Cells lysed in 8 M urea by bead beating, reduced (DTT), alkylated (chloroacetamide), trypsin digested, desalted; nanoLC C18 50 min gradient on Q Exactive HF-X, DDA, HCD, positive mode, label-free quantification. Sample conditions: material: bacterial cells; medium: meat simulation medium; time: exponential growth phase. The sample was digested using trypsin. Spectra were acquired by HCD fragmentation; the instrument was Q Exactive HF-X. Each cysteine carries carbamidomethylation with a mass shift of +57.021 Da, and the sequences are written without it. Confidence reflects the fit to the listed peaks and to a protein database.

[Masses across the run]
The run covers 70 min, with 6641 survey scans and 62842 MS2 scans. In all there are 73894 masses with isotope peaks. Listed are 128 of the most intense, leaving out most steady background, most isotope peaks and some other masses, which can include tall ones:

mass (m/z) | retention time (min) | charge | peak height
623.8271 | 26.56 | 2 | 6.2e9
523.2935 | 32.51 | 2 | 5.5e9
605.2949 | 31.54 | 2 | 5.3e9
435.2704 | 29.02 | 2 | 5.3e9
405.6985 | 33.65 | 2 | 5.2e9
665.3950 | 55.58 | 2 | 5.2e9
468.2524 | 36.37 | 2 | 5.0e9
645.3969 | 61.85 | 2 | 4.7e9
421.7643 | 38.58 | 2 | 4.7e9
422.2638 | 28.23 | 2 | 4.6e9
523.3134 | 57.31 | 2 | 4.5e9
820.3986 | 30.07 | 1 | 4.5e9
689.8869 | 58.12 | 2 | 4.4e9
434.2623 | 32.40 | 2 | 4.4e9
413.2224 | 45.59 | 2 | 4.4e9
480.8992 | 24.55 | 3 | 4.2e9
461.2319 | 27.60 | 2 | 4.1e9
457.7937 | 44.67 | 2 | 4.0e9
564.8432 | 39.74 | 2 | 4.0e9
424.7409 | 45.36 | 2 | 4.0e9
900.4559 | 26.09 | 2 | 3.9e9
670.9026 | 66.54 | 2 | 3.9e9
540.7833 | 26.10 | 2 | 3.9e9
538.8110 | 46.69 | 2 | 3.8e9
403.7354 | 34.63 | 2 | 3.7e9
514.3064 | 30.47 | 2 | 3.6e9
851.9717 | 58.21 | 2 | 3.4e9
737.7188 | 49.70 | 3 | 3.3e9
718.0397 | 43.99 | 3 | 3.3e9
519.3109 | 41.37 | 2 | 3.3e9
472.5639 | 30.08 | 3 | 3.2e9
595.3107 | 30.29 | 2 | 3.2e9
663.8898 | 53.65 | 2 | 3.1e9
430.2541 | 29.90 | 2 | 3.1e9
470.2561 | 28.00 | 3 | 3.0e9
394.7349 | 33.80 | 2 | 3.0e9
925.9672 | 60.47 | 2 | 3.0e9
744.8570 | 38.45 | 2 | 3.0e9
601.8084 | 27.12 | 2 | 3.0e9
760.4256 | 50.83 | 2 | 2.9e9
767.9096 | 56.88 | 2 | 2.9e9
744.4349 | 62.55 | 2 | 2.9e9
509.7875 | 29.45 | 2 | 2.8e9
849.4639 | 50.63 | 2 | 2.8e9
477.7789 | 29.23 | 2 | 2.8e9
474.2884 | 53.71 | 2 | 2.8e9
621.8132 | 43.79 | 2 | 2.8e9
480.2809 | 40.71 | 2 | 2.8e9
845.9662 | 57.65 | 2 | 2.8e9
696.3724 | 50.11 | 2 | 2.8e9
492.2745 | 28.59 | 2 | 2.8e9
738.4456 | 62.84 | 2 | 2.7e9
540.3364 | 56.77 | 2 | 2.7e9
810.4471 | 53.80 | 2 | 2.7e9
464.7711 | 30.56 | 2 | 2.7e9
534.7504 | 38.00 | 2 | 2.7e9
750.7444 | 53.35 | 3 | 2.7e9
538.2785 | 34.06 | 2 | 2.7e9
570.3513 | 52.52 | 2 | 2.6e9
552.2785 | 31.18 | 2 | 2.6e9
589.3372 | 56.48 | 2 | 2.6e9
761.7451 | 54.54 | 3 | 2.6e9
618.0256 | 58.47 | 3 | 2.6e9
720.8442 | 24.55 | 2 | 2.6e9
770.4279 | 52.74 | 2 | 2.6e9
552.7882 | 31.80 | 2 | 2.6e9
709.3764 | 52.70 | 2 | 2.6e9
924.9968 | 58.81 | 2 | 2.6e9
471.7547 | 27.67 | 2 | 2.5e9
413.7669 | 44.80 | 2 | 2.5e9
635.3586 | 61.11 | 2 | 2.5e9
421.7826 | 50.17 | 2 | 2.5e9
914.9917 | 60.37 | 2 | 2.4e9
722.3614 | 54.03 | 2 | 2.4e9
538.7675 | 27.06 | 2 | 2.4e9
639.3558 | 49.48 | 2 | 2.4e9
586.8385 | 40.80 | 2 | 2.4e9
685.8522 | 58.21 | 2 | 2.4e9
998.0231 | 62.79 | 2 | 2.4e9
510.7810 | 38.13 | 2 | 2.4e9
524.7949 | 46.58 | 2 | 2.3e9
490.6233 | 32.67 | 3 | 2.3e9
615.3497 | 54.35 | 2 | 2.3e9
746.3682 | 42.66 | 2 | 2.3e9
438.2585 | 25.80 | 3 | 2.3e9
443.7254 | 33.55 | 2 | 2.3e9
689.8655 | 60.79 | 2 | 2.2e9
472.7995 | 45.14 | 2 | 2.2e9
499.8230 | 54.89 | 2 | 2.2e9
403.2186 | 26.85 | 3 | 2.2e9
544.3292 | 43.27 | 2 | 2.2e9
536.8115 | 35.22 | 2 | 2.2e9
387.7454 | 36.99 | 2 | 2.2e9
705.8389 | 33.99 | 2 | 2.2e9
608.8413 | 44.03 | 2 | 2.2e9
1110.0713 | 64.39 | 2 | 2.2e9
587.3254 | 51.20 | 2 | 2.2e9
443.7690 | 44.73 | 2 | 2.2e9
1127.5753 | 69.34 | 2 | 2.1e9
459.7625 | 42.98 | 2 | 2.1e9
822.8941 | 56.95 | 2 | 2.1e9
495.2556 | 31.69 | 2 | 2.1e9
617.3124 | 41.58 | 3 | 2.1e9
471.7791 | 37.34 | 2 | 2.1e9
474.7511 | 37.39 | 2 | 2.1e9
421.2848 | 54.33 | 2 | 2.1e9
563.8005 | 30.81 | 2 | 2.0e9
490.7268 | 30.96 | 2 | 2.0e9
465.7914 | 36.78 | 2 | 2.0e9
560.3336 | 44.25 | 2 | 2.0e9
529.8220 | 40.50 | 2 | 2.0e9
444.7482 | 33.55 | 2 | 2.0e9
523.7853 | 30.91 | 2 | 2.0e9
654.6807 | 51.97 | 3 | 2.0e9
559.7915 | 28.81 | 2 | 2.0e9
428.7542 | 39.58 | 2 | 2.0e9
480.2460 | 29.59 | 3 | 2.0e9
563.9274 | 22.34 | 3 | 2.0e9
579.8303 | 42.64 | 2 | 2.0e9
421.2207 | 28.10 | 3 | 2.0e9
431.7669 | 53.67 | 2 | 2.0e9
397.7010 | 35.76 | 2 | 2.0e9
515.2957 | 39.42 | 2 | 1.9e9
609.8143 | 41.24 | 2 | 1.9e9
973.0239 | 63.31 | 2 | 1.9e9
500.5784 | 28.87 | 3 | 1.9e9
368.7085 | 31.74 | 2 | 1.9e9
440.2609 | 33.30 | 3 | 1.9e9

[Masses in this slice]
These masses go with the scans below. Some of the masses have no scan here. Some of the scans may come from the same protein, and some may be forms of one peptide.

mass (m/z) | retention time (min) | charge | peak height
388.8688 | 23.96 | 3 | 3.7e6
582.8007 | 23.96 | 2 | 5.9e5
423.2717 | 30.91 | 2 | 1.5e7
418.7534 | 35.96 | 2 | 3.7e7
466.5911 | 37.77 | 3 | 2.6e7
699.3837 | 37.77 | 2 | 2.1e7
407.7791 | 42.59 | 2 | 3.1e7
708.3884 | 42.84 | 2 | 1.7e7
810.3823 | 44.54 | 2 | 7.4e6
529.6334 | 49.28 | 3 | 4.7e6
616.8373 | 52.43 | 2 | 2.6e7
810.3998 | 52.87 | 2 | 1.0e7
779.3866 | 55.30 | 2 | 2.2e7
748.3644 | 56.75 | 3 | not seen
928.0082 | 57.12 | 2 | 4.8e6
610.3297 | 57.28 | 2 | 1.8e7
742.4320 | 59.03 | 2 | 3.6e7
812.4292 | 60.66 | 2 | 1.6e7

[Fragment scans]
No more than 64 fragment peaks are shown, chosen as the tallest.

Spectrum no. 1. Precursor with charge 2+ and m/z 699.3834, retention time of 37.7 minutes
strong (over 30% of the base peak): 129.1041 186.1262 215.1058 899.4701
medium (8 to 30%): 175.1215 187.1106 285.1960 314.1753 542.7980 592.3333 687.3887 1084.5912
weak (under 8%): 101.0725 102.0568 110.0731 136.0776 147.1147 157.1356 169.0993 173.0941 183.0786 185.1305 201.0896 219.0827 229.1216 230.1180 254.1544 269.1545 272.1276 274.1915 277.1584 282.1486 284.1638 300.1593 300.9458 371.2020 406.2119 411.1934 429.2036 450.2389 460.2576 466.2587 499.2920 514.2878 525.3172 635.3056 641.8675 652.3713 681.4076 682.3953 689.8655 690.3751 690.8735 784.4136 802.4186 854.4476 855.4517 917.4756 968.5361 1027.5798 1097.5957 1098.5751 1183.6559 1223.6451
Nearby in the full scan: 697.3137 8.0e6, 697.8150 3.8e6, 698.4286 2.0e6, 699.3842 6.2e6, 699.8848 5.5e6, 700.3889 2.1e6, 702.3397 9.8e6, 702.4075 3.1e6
ID: DVVGKPDNLGIDR
How sure: very high, 99%
Other contenders: none close
Protein: DRTGG domain-containing protein (RAK27_06340, A0AAW9JXN8)
Fragment assignments:
899.4701 → y8
186.1262 → int GK
215.1058 → b2
1084.5912 → y10
592.3333 → y11++
187.1106 → a2
175.1215 → y1
285.1960 → int VGK
542.7980 → y10++
314.1753 → b3
687.3887 → y6
514.2878 → y9++
690.8735 → parent-NH3++
450.2389 → y8++
1183.6559 → y11
371.2020 → b4
641.8675 → y12++
229.1216 → int ID
460.2576 → y4
690.3751 → parent-H2O++
802.4186 → y7
1223.6451 → b12
499.2920 → b5

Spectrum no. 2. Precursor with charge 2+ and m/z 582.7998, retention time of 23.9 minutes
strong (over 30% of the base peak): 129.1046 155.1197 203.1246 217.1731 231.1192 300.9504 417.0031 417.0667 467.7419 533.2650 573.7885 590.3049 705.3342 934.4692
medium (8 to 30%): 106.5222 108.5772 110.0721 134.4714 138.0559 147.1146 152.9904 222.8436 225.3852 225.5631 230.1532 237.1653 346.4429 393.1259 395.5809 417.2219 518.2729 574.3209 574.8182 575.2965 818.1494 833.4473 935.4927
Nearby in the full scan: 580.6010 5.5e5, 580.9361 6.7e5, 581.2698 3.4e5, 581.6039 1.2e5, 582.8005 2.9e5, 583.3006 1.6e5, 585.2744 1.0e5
ID: VMTKDPSCVK
How sure: very high, 99%
Other contenders: none close
Protein: DRTGG domain-containing protein (RAK27_06340, A0AAW9JXN8)
Fragment assignments:
590.3049 → y5
203.1246 → a2
129.1046 → y1-H2O
533.2650 → y9++
467.7419 → y8++
705.3342 → y6
573.7885 → parent-H2O++
231.1192 → b2
575.2965 → b5
417.2219 → y7++
147.1146 → y1
230.1532 → int TK

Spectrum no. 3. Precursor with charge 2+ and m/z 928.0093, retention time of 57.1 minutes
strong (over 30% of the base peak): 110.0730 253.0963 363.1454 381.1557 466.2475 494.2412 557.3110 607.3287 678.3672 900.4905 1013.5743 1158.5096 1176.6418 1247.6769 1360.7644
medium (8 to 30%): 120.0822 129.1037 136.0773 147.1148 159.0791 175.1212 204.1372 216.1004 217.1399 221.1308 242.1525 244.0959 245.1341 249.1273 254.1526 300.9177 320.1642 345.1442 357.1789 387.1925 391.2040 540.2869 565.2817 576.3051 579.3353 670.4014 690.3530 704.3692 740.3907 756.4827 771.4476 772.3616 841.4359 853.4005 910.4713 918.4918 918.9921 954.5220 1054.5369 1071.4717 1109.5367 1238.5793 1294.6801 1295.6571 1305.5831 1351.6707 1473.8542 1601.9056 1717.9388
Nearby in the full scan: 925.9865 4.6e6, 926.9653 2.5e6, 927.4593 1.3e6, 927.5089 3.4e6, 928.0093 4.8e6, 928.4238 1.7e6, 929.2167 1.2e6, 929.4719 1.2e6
ID: HDQILAYIETLPVGER with an M+1 precursor
How sure: very high, 99%
Other contenders: none close
Protein: DRTGG domain-containing protein (RAK27_06340, A0AAW9JXN8)
Fragment assignments:
253.0963 → b2
494.2412 → b4
110.0730 → Imm-H
1247.6769 → y11
1360.7644 → y12
1176.6418 → y10
381.1557 → b3
557.3110 → y5
607.3287 → b5
1013.5743 → y9
363.1454 → b3-H2O
678.3672 → b6
900.4905 → y8
466.2475 → a4
136.0773 → Imm-Y
175.1212 → y1
841.4359 → b7
918.9921 → parent-NH3++
1601.9056 → y14
771.4476 → y7
1473.8542 → y13
244.0959 → int DQ
918.4918 → parent-H2O++
579.3353 → a5
254.1526 → int PVG
216.1004 → int DQ-CO
357.1789 → int DQI
954.5220 → b8
242.1525 → int QI
670.4014 → y6
540.2869 → y5-NH3

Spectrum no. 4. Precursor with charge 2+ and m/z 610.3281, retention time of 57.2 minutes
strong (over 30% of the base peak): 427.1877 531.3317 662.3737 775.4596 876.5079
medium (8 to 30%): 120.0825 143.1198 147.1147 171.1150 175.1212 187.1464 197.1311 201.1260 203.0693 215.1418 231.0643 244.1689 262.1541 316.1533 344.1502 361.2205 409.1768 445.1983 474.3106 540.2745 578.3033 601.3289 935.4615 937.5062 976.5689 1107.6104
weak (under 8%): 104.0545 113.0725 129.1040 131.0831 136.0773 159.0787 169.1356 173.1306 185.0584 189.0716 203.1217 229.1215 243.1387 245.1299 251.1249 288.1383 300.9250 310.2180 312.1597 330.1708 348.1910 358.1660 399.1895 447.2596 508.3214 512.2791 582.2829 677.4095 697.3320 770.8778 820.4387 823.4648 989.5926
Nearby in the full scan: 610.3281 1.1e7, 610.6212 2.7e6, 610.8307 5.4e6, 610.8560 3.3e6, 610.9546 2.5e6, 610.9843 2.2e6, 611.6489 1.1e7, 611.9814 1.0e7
ID: DDLTLMGIVSR
How sure: very high, 99%
Other contenders: none close
Protein: DRTGG domain-containing protein (RAK27_06340, A0AAW9JXN8)
Fragment assignments:
662.3737 → y6
531.3317 → y5
775.4596 → y7
876.5079 → y8
427.1877 → b4-H2O
231.0643 → b2
445.1983 → b4
344.1502 → b3
215.1418 → int LT
540.2745 → b5-H2O
361.2205 → y3
143.1198 → int GI-CO
171.1150 → int GI
175.1212 → y1
187.1464 → int LT-CO
262.1541 → y2
197.1311 → int LT-H2O
203.0693 → a2
316.1533 → a3
474.3106 → y4
601.3289 → parent-H2O++
201.1260 → int DL-CO
312.1597 → int DLT-H2O
104.0545 → Imm-M
245.1299 → y2-NH3
330.1708 → int DLT
989.5926 → y9
189.0716 → int MG
229.1215 → int DL

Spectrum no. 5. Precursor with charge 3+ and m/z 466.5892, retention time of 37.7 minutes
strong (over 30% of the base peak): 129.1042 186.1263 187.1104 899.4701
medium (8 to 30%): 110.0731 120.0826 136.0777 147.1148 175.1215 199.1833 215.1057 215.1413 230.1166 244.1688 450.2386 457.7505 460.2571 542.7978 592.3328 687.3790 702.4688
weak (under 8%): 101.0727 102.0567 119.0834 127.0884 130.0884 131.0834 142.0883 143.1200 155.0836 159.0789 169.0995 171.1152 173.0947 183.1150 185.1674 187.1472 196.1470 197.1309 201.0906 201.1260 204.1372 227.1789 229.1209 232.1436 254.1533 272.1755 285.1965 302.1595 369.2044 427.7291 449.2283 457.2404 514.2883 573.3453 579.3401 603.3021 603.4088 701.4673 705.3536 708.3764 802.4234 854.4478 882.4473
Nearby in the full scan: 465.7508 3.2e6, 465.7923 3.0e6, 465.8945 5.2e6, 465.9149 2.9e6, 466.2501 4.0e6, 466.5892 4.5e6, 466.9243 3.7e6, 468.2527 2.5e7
The same neutral mass as scan 1, in a different charge state and at about the same time. Shared peaks include scan 1's y1, y4, y7, y8, y8++, y9++, y10++ and y11++.
ID: DVVGKPDNLGIDR
How sure: very high, 99%
Other contenders: none close
Protein: DRTGG domain-containing protein (RAK27_06340, A0AAW9JXN8)
Fragment assignments:
187.1104 → a2
899.4701 → y8
186.1263 → int GK
215.1057 → b2
460.2571 → y4
175.1215 → y1
450.2386 → y8++
592.3328 → y11++
542.7978 → y10++
143.1200 → int LG-CO
201.1260 → int ID-CO
514.2883 → y9++
171.1152 → int LG
229.1209 → int ID
802.4234 → y7
573.3453 → y5
285.1965 → int VGK
882.4473 → y8-NH3

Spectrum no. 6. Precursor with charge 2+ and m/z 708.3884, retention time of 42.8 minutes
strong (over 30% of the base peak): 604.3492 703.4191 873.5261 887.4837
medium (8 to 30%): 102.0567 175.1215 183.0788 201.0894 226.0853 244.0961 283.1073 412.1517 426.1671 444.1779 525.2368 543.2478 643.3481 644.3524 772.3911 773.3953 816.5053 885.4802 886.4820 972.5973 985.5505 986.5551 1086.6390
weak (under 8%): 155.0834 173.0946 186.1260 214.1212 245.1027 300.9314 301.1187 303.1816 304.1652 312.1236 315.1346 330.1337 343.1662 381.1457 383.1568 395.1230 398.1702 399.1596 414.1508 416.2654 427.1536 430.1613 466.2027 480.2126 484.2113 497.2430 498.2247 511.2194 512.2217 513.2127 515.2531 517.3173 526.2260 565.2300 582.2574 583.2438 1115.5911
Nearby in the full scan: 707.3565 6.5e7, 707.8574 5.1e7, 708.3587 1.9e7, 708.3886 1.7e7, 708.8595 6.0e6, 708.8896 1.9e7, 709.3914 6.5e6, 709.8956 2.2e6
ID: EAENVGLVSTIQR
How sure: very high, 99%
Other contenders: none close
Protein: DRTGG domain-containing protein (RAK27_06340, A0AAW9JXN8)
Fragment assignments:
873.5261 → y8
604.3492 → y5
703.4191 → y6
244.0961 → int EN
972.5973 → y9
525.2368 → b5-H2O
816.5053 → y7
175.1215 → y1
183.0788 → b2-H2O
426.1671 → b4-H2O
1086.6390 → y10
201.0894 → b2
543.2478 → b5
226.0853 → int EN-H2O
444.1779 → b4
102.0567 → a1
312.1236 → b3-H2O
173.0946 → a2
526.2260 → b5-NH3
517.3173 → y4
515.2531 → a5
343.1662 → int ENV
330.1337 → b3
427.1536 → b4-NH3
582.2574 → b6-H2O
303.1816 → y2
583.2438 → b6-NH3
315.1346 → int AEN
186.1260 → int NV-CO
214.1212 → int NV
416.2654 → y3
Probable co-eluting peptide: EGNEVIEPLEER [z=2] - b3 301.1187, y2 304.1652, b4 430.1613, y5 643.3481, y6 772.3911, y7 885.4802

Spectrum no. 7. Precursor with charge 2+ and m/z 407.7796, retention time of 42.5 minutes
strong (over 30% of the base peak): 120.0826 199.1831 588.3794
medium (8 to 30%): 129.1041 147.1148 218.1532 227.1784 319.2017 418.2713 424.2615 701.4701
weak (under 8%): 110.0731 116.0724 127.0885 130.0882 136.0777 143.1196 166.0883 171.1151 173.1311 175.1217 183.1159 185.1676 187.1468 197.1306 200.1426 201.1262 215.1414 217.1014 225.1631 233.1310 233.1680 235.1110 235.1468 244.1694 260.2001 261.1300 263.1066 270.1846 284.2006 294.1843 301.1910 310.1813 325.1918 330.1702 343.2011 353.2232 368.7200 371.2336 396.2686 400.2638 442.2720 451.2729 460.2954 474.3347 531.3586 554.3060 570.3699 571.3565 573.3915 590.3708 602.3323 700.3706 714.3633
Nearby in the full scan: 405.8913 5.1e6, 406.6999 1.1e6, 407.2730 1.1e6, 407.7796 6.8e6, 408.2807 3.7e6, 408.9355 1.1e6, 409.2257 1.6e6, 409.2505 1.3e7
ID: LIGIVTAK
How sure: high, 95%
Other contenders: none close
Protein: DRTGG domain-containing protein (RAK27_06340, A0AAW9JXN8)
Fragment assignments:
199.1831 → a2
588.3794 → y6
319.2017 → y3
147.1148 → y1
701.4701 → y7
227.1784 → b2
418.2713 → y4
129.1041 → y1-H2O
218.1532 → y2
371.2336 → int GIVT
130.0882 → y1-NH3
270.1846 → int GIV
171.1151 → int IG
284.2006 → b3
201.1262 → y2-NH3
143.1196 → int IG-CO
531.3586 → y5
570.3699 → y6-H2O
200.1426 → y2-H2O
571.3565 → y6-NH3
400.2638 → y4-H2O
301.1910 → y3-H2O

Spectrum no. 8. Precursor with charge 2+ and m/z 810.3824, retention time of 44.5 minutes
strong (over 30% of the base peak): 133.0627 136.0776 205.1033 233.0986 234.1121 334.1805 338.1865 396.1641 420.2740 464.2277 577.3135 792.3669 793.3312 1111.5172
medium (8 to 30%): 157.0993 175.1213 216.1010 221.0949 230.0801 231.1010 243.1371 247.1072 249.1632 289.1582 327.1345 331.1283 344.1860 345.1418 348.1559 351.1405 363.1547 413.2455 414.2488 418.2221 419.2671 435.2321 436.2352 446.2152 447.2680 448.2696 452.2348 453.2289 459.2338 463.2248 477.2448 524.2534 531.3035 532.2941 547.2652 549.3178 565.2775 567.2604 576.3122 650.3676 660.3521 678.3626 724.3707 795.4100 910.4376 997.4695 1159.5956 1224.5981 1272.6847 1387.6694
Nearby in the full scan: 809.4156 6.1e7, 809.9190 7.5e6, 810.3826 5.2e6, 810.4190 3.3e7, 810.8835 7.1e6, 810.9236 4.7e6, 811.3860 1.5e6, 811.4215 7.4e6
ID: TMYLNSDATVADYR
How sure: very high, 99%
Other contenders: none close
Protein: DRTGG domain-containing protein (RAK27_06340, A0AAW9JXN8)
Fragment assignments:
233.0986 → b2
338.1865 → y2
136.0776 → Imm-Y
1111.5172 → y10
396.1641 → b3
205.1033 → a2
997.4695 → y9
795.4100 → y7
1224.5981 → y11
910.4376 → y8
175.1213 → y1
724.3707 → y6
524.2534 → y4
1387.6694 → y12

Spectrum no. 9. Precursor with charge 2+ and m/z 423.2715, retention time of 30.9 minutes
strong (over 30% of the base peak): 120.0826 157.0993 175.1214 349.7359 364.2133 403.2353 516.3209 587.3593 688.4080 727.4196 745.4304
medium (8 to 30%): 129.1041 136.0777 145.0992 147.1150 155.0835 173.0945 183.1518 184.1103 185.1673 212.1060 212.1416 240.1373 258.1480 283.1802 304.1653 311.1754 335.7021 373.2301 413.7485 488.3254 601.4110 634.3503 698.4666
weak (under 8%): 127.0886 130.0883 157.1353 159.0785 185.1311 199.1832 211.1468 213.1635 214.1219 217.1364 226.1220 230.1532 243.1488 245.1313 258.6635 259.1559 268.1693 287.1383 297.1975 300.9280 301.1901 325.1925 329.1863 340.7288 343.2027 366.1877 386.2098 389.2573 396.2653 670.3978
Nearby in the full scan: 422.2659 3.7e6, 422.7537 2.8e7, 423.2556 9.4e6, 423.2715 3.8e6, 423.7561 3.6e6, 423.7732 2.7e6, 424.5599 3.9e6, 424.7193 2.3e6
ID: FPIVNKK
How sure: high, 90%
Other contenders: none close
Protein: DRTGG domain-containing protein (RAK27_06340, A0AAW9JXN8)
Fragment assignments:
349.7359 → y6++
120.0826 → Imm-F
129.1041 → y1-H2O
601.4110 → y5
488.3254 → y4
698.4666 → y6
147.1150 → y1
217.1364 → a2
245.1313 → b2
389.2573 → y3
130.0883 → y1-NH3
Probable co-eluting peptide: VGTAIVER [z=2] - b2 157.0993, y1 175.1214, b3 258.1480, y2 304.1653, b4 329.1863, y3 403.2353, y4 516.3209, y5 587.3593, y6 688.4080, y7 745.4304

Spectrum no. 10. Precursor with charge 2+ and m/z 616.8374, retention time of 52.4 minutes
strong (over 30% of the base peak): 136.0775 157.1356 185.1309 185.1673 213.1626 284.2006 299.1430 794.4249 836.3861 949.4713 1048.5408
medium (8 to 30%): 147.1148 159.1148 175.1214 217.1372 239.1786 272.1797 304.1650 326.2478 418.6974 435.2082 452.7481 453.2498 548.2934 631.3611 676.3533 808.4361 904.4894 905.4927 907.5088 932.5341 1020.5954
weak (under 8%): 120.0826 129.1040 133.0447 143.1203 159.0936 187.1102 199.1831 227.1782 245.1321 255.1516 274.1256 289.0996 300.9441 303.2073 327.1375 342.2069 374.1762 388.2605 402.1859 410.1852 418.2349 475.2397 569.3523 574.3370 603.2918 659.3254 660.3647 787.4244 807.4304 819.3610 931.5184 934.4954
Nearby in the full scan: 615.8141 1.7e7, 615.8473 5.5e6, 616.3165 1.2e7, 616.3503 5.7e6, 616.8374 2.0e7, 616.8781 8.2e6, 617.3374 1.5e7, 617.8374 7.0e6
ID: AIVICQLMER
How sure: very high, 99%
Other contenders: none close
Protein: DRTGG domain-containing protein (RAK27_06340, A0AAW9JXN8)
Fragment assignments:
836.3861 → y6
185.1309 → b2
157.1356 → a2
949.4713 → y7
1048.5408 → y8
284.2006 → b3
676.3533 → y5
175.1214 → y1
435.2082 → y3
548.2934 → y4
418.6974 → y6++
304.1650 → y2
402.1859 → int ICQ
475.2397 → y7++
289.0996 → int CQ
274.1256 → int IC
374.1762 → int LME
819.3610 → y6-NH3
659.3254 → y5-NH3
133.0447 → Imm-C(cam)
410.1852 → y6-NH3++
Probable co-eluting peptide: VLILYGGGSVVR [z=2] - b2 213.1626, b3 326.2478, y6 574.3370, y7 631.3611, y8 794.4249, y9 907.5088, y10 1020.5954

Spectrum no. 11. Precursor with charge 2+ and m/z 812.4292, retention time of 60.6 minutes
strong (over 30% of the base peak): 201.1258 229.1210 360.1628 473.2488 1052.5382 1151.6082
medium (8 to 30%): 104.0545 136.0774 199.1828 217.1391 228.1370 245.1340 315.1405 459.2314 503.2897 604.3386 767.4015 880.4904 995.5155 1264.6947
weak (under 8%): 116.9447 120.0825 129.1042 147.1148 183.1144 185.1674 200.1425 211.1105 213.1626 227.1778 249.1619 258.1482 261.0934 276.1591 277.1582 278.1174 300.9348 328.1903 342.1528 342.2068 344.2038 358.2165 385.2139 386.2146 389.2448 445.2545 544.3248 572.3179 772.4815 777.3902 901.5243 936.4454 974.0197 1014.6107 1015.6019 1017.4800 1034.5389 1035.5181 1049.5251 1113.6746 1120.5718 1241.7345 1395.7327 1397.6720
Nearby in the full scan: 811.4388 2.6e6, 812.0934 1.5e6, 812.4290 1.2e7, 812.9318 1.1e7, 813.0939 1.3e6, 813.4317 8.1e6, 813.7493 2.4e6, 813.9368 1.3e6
ID: DIMLVGDIYTNLEK
How sure: very high, 99%
Other contenders: none close
Protein: DRTGG domain-containing protein (RAK27_06340, A0AAW9JXN8)
Fragment assignments:
360.1628 → b3
1052.5382 → y9
229.1210 → b2
1151.6082 → y10
201.1258 → a2
473.2488 → b4
245.1340 → int IM
217.1391 → int IM-CO
104.0545 → Imm-M
767.4015 → y6
604.3386 → y5
1264.6947 → y11
995.5155 → y8
880.4904 → y7
503.2897 → y4
136.0774 → Imm-Y
185.1674 → int LV-CO
572.3179 → b5
445.2545 → a4
147.1148 → y1
1395.7327 → y12
389.2448 → y3
344.2038 → int MLV
276.1591 → y2
249.1619 → int IY-CO
213.1626 → int LV
277.1582 → int IY
385.2139 → int LVGD
129.1042 → y1-H2O
544.3248 → a5
258.1482 → y2-H2O
342.1528 → b3-H2O
211.1105 → b2-H2O
1035.5181 → y9-NH3
Probable co-eluting peptide: INMEYNDEAIQVLEGLEAVRK [z=3] - b2 228.1370, y7 772.4815, y8 901.5243, y9 1014.6107, y10 1113.6746, y11 1241.7345

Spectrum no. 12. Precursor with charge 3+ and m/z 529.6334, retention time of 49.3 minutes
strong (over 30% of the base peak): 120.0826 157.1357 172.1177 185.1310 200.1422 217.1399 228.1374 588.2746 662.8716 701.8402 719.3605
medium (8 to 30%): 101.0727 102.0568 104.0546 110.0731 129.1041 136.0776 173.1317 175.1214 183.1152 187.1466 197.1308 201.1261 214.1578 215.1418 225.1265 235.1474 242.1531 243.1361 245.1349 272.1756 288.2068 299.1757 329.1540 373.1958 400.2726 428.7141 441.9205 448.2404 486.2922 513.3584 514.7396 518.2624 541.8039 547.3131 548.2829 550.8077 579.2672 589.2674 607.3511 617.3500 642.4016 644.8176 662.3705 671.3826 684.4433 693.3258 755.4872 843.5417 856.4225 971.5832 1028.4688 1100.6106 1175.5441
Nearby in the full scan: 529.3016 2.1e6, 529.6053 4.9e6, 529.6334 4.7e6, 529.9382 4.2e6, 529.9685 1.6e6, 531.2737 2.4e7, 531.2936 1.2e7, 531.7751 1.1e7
ID: MIQLESELEIKPR with an M+1 precursor
How sure: very high, 99%
Other contenders: none close
Protein: DRTGG domain-containing protein (RAK27_06340, A0AAW9JXN8)
Fragment assignments:
217.1399 → a2
662.8716 → y11-NH3++
662.3705 → y11-H2O++
175.1214 → y1
104.0546 → Imm-M
513.3584 → y4
272.1756 → y2
642.4016 → y5
607.3511 → y10++
400.2726 → y3
755.4872 → y6
245.1349 → b2
1100.6106 → y9
550.8077 → y9++
101.0727 → Imm-Q
102.0568 → Imm-E
671.3826 → y11++
373.1958 → b3
541.8039 → y9-H2O++

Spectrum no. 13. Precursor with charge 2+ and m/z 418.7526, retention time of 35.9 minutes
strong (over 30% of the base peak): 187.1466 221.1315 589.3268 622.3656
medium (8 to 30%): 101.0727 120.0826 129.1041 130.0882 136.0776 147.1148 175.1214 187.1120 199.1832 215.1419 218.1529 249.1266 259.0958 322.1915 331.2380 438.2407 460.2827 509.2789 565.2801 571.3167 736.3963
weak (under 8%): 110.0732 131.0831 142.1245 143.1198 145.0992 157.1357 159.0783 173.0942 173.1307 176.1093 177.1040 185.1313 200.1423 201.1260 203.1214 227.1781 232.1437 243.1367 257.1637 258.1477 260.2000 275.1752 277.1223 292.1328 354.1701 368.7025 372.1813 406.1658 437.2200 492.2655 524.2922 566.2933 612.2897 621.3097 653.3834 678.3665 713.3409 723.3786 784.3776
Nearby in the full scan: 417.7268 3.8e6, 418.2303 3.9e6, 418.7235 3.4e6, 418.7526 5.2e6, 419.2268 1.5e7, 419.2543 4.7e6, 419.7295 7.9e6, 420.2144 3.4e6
ID: TLLAYQK
How sure: very high, 99%
Other contenders: none close
Protein: DRTGG domain-containing protein (RAK27_06340, A0AAW9JXN8)
Fragment assignments:
187.1466 → a2
622.3656 → y5
215.1419 → b2
147.1148 → y1
129.1041 → y1-H2O
101.0727 → Imm-Q
509.2789 → y4
136.0776 → Imm-Y
438.2407 → y3
130.0882 → y1-NH3
258.1477 → y2-NH3
275.1752 → y2
257.1637 → y2-H2O
Probable co-eluting peptide: TFEELAK [z=2] - y2 218.1529, b2 249.1266, y3 331.2380, y4 460.2827, y5 589.3268, y6 736.3963

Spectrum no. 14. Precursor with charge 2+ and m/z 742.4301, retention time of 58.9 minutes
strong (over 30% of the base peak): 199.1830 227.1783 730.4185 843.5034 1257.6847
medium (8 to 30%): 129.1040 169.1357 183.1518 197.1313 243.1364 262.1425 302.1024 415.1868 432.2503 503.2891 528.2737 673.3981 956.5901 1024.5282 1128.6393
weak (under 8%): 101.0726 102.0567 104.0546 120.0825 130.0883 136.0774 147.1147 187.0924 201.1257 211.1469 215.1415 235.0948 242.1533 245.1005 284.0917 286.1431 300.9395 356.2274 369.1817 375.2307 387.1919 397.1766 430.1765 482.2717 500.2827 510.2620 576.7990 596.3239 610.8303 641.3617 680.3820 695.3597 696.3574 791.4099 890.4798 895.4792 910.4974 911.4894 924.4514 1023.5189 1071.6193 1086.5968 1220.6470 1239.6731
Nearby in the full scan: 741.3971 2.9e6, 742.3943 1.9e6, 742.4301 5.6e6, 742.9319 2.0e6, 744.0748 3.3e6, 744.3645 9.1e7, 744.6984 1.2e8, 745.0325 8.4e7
ID: IIEGDILGGIAGLDK
How sure: very high, 99%
Other contenders: none close
Protein: DRTGG domain-containing protein (RAK27_06340, A0AAW9JXN8)
Fragment assignments:
199.1830 → a2
730.4185 → y8
227.1783 → b2
1257.6847 → y13
843.5034 → y9
1128.6393 → y12
528.2737 → b5
503.2891 → y5
432.2503 → y4
415.1868 → int IEGD
956.5901 → y10
302.1024 → int EGD
673.3981 → y7
243.1364 → int IE
129.1040 → y1-H2O
262.1425 → y2
147.1147 → y1
215.1415 → int IE-CO
1239.6731 → y13-H2O
641.3617 → b6
510.2620 → b5-H2O
1071.6193 → y11
284.0917 → int EGD-H2O
242.1533 → int GIA
102.0567 → Imm-E
286.1431 → int GDI
130.0883 → y1-NH3
375.2307 → y3

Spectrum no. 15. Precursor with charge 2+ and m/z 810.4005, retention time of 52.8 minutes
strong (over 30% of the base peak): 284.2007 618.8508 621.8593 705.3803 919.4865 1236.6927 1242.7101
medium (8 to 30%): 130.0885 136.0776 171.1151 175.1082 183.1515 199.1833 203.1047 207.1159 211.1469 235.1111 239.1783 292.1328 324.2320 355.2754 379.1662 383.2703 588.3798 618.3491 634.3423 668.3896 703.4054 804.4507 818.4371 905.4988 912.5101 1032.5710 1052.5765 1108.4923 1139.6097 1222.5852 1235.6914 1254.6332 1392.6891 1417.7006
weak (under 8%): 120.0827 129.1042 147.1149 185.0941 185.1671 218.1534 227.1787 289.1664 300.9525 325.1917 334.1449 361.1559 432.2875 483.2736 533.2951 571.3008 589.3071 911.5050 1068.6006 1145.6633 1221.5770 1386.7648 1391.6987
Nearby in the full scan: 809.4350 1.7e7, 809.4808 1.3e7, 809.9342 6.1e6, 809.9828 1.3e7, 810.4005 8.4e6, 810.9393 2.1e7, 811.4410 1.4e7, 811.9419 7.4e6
ID: TTYDSFTVATMINR
How sure: very high, 99%
Other contenders: none close
Protein: DRTGG domain-containing protein (RAK27_06340, A0AAW9JXN8)
Fragment assignments:
705.3803 → y6
905.4988 → y8
804.4507 → y7
136.0776 → Imm-Y
1139.6097 → y10
1254.6332 → y11
634.3423 → y5
203.1047 → b2
1052.5765 → y9
175.1082 → a2
1417.7006 → y12
185.0941 → b2-H2O
120.0827 → Imm-F
289.1664 → y2
533.2951 → y4
Probable co-eluting peptide: VAIVPAGVSELVAAGHK [z=2] - y1 147.1149, b2 171.1151, b3 284.2007, b4 383.2703, y5 483.2736, y9 911.5050, y13 1235.6914

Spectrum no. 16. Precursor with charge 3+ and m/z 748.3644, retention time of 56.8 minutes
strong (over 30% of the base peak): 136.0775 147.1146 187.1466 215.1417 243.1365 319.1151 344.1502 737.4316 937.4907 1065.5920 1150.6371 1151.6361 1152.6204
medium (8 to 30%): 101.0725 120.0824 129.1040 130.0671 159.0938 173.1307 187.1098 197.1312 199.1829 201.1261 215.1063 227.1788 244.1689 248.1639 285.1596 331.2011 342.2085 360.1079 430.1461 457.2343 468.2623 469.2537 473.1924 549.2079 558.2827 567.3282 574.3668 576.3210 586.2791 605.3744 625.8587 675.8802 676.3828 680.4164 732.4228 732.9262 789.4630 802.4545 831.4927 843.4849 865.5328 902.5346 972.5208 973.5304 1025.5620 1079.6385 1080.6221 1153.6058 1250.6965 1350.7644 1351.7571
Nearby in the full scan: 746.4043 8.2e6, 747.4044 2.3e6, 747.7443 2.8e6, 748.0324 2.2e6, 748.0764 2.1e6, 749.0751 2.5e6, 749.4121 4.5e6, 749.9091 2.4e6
ID: not identified

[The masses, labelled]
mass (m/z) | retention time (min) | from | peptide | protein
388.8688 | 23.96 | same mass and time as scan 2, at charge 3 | VMTKDPSCVK | DRTGG domain-containing protein (A0AAW9JXN8)
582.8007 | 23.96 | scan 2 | VMTKDPSCVK | DRTGG domain-containing protein (A0AAW9JXN8)
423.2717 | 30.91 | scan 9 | FPIVNKK | DRTGG domain-containing protein (A0AAW9JXN8)
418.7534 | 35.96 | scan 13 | TLLAYQK | DRTGG domain-containing protein (A0AAW9JXN8)
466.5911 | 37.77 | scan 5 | DVVGKPDNLGIDR | DRTGG domain-containing protein (A0AAW9JXN8)
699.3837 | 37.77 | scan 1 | DVVGKPDNLGIDR | DRTGG domain-containing protein (A0AAW9JXN8)
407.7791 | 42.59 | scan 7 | LIGIVTAK | DRTGG domain-containing protein (A0AAW9JXN8)
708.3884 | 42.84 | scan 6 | EAENVGLVSTIQR | DRTGG domain-containing protein (A0AAW9JXN8)
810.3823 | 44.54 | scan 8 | TMYLNSDATVADYR | DRTGG domain-containing protein (A0AAW9JXN8)
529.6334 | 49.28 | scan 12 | MIQLESELEIKPR with an M+1 precursor | DRTGG domain-containing protein (A0AAW9JXN8)
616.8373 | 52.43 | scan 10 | AIVICQLMER | DRTGG domain-containing protein (A0AAW9JXN8)
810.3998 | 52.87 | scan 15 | TTYDSFTVATMINR | DRTGG domain-containing protein (A0AAW9JXN8)
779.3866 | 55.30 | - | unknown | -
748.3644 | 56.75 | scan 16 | unknown | -
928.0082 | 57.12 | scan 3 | HDQILAYIETLPVGER with an M+1 precursor | DRTGG domain-containing protein (A0AAW9JXN8)
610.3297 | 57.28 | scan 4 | DDLTLMGIVSR | DRTGG domain-containing protein (A0AAW9JXN8)
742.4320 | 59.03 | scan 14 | IIEGDILGGIAGLDK | DRTGG domain-containing protein (A0AAW9JXN8)
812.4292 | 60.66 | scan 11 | DIMLVGDIYTNLEK | DRTGG domain-containing protein (A0AAW9JXN8)

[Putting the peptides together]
- Scans 1, 2, 3, 4, 5, 6, 7, 8, 9, 10, 11, 12, 13, 14 and 15: 14 peptides of DRTGG domain-containing protein (RAK27_06340, A0AAW9JXN8). These scans cover residues 5-20, 43-55, 80-94, 164-177, 187-214, 225-231, 234-264, 289-299, 375-381, 396-408 and 433-442 of its 443 residues.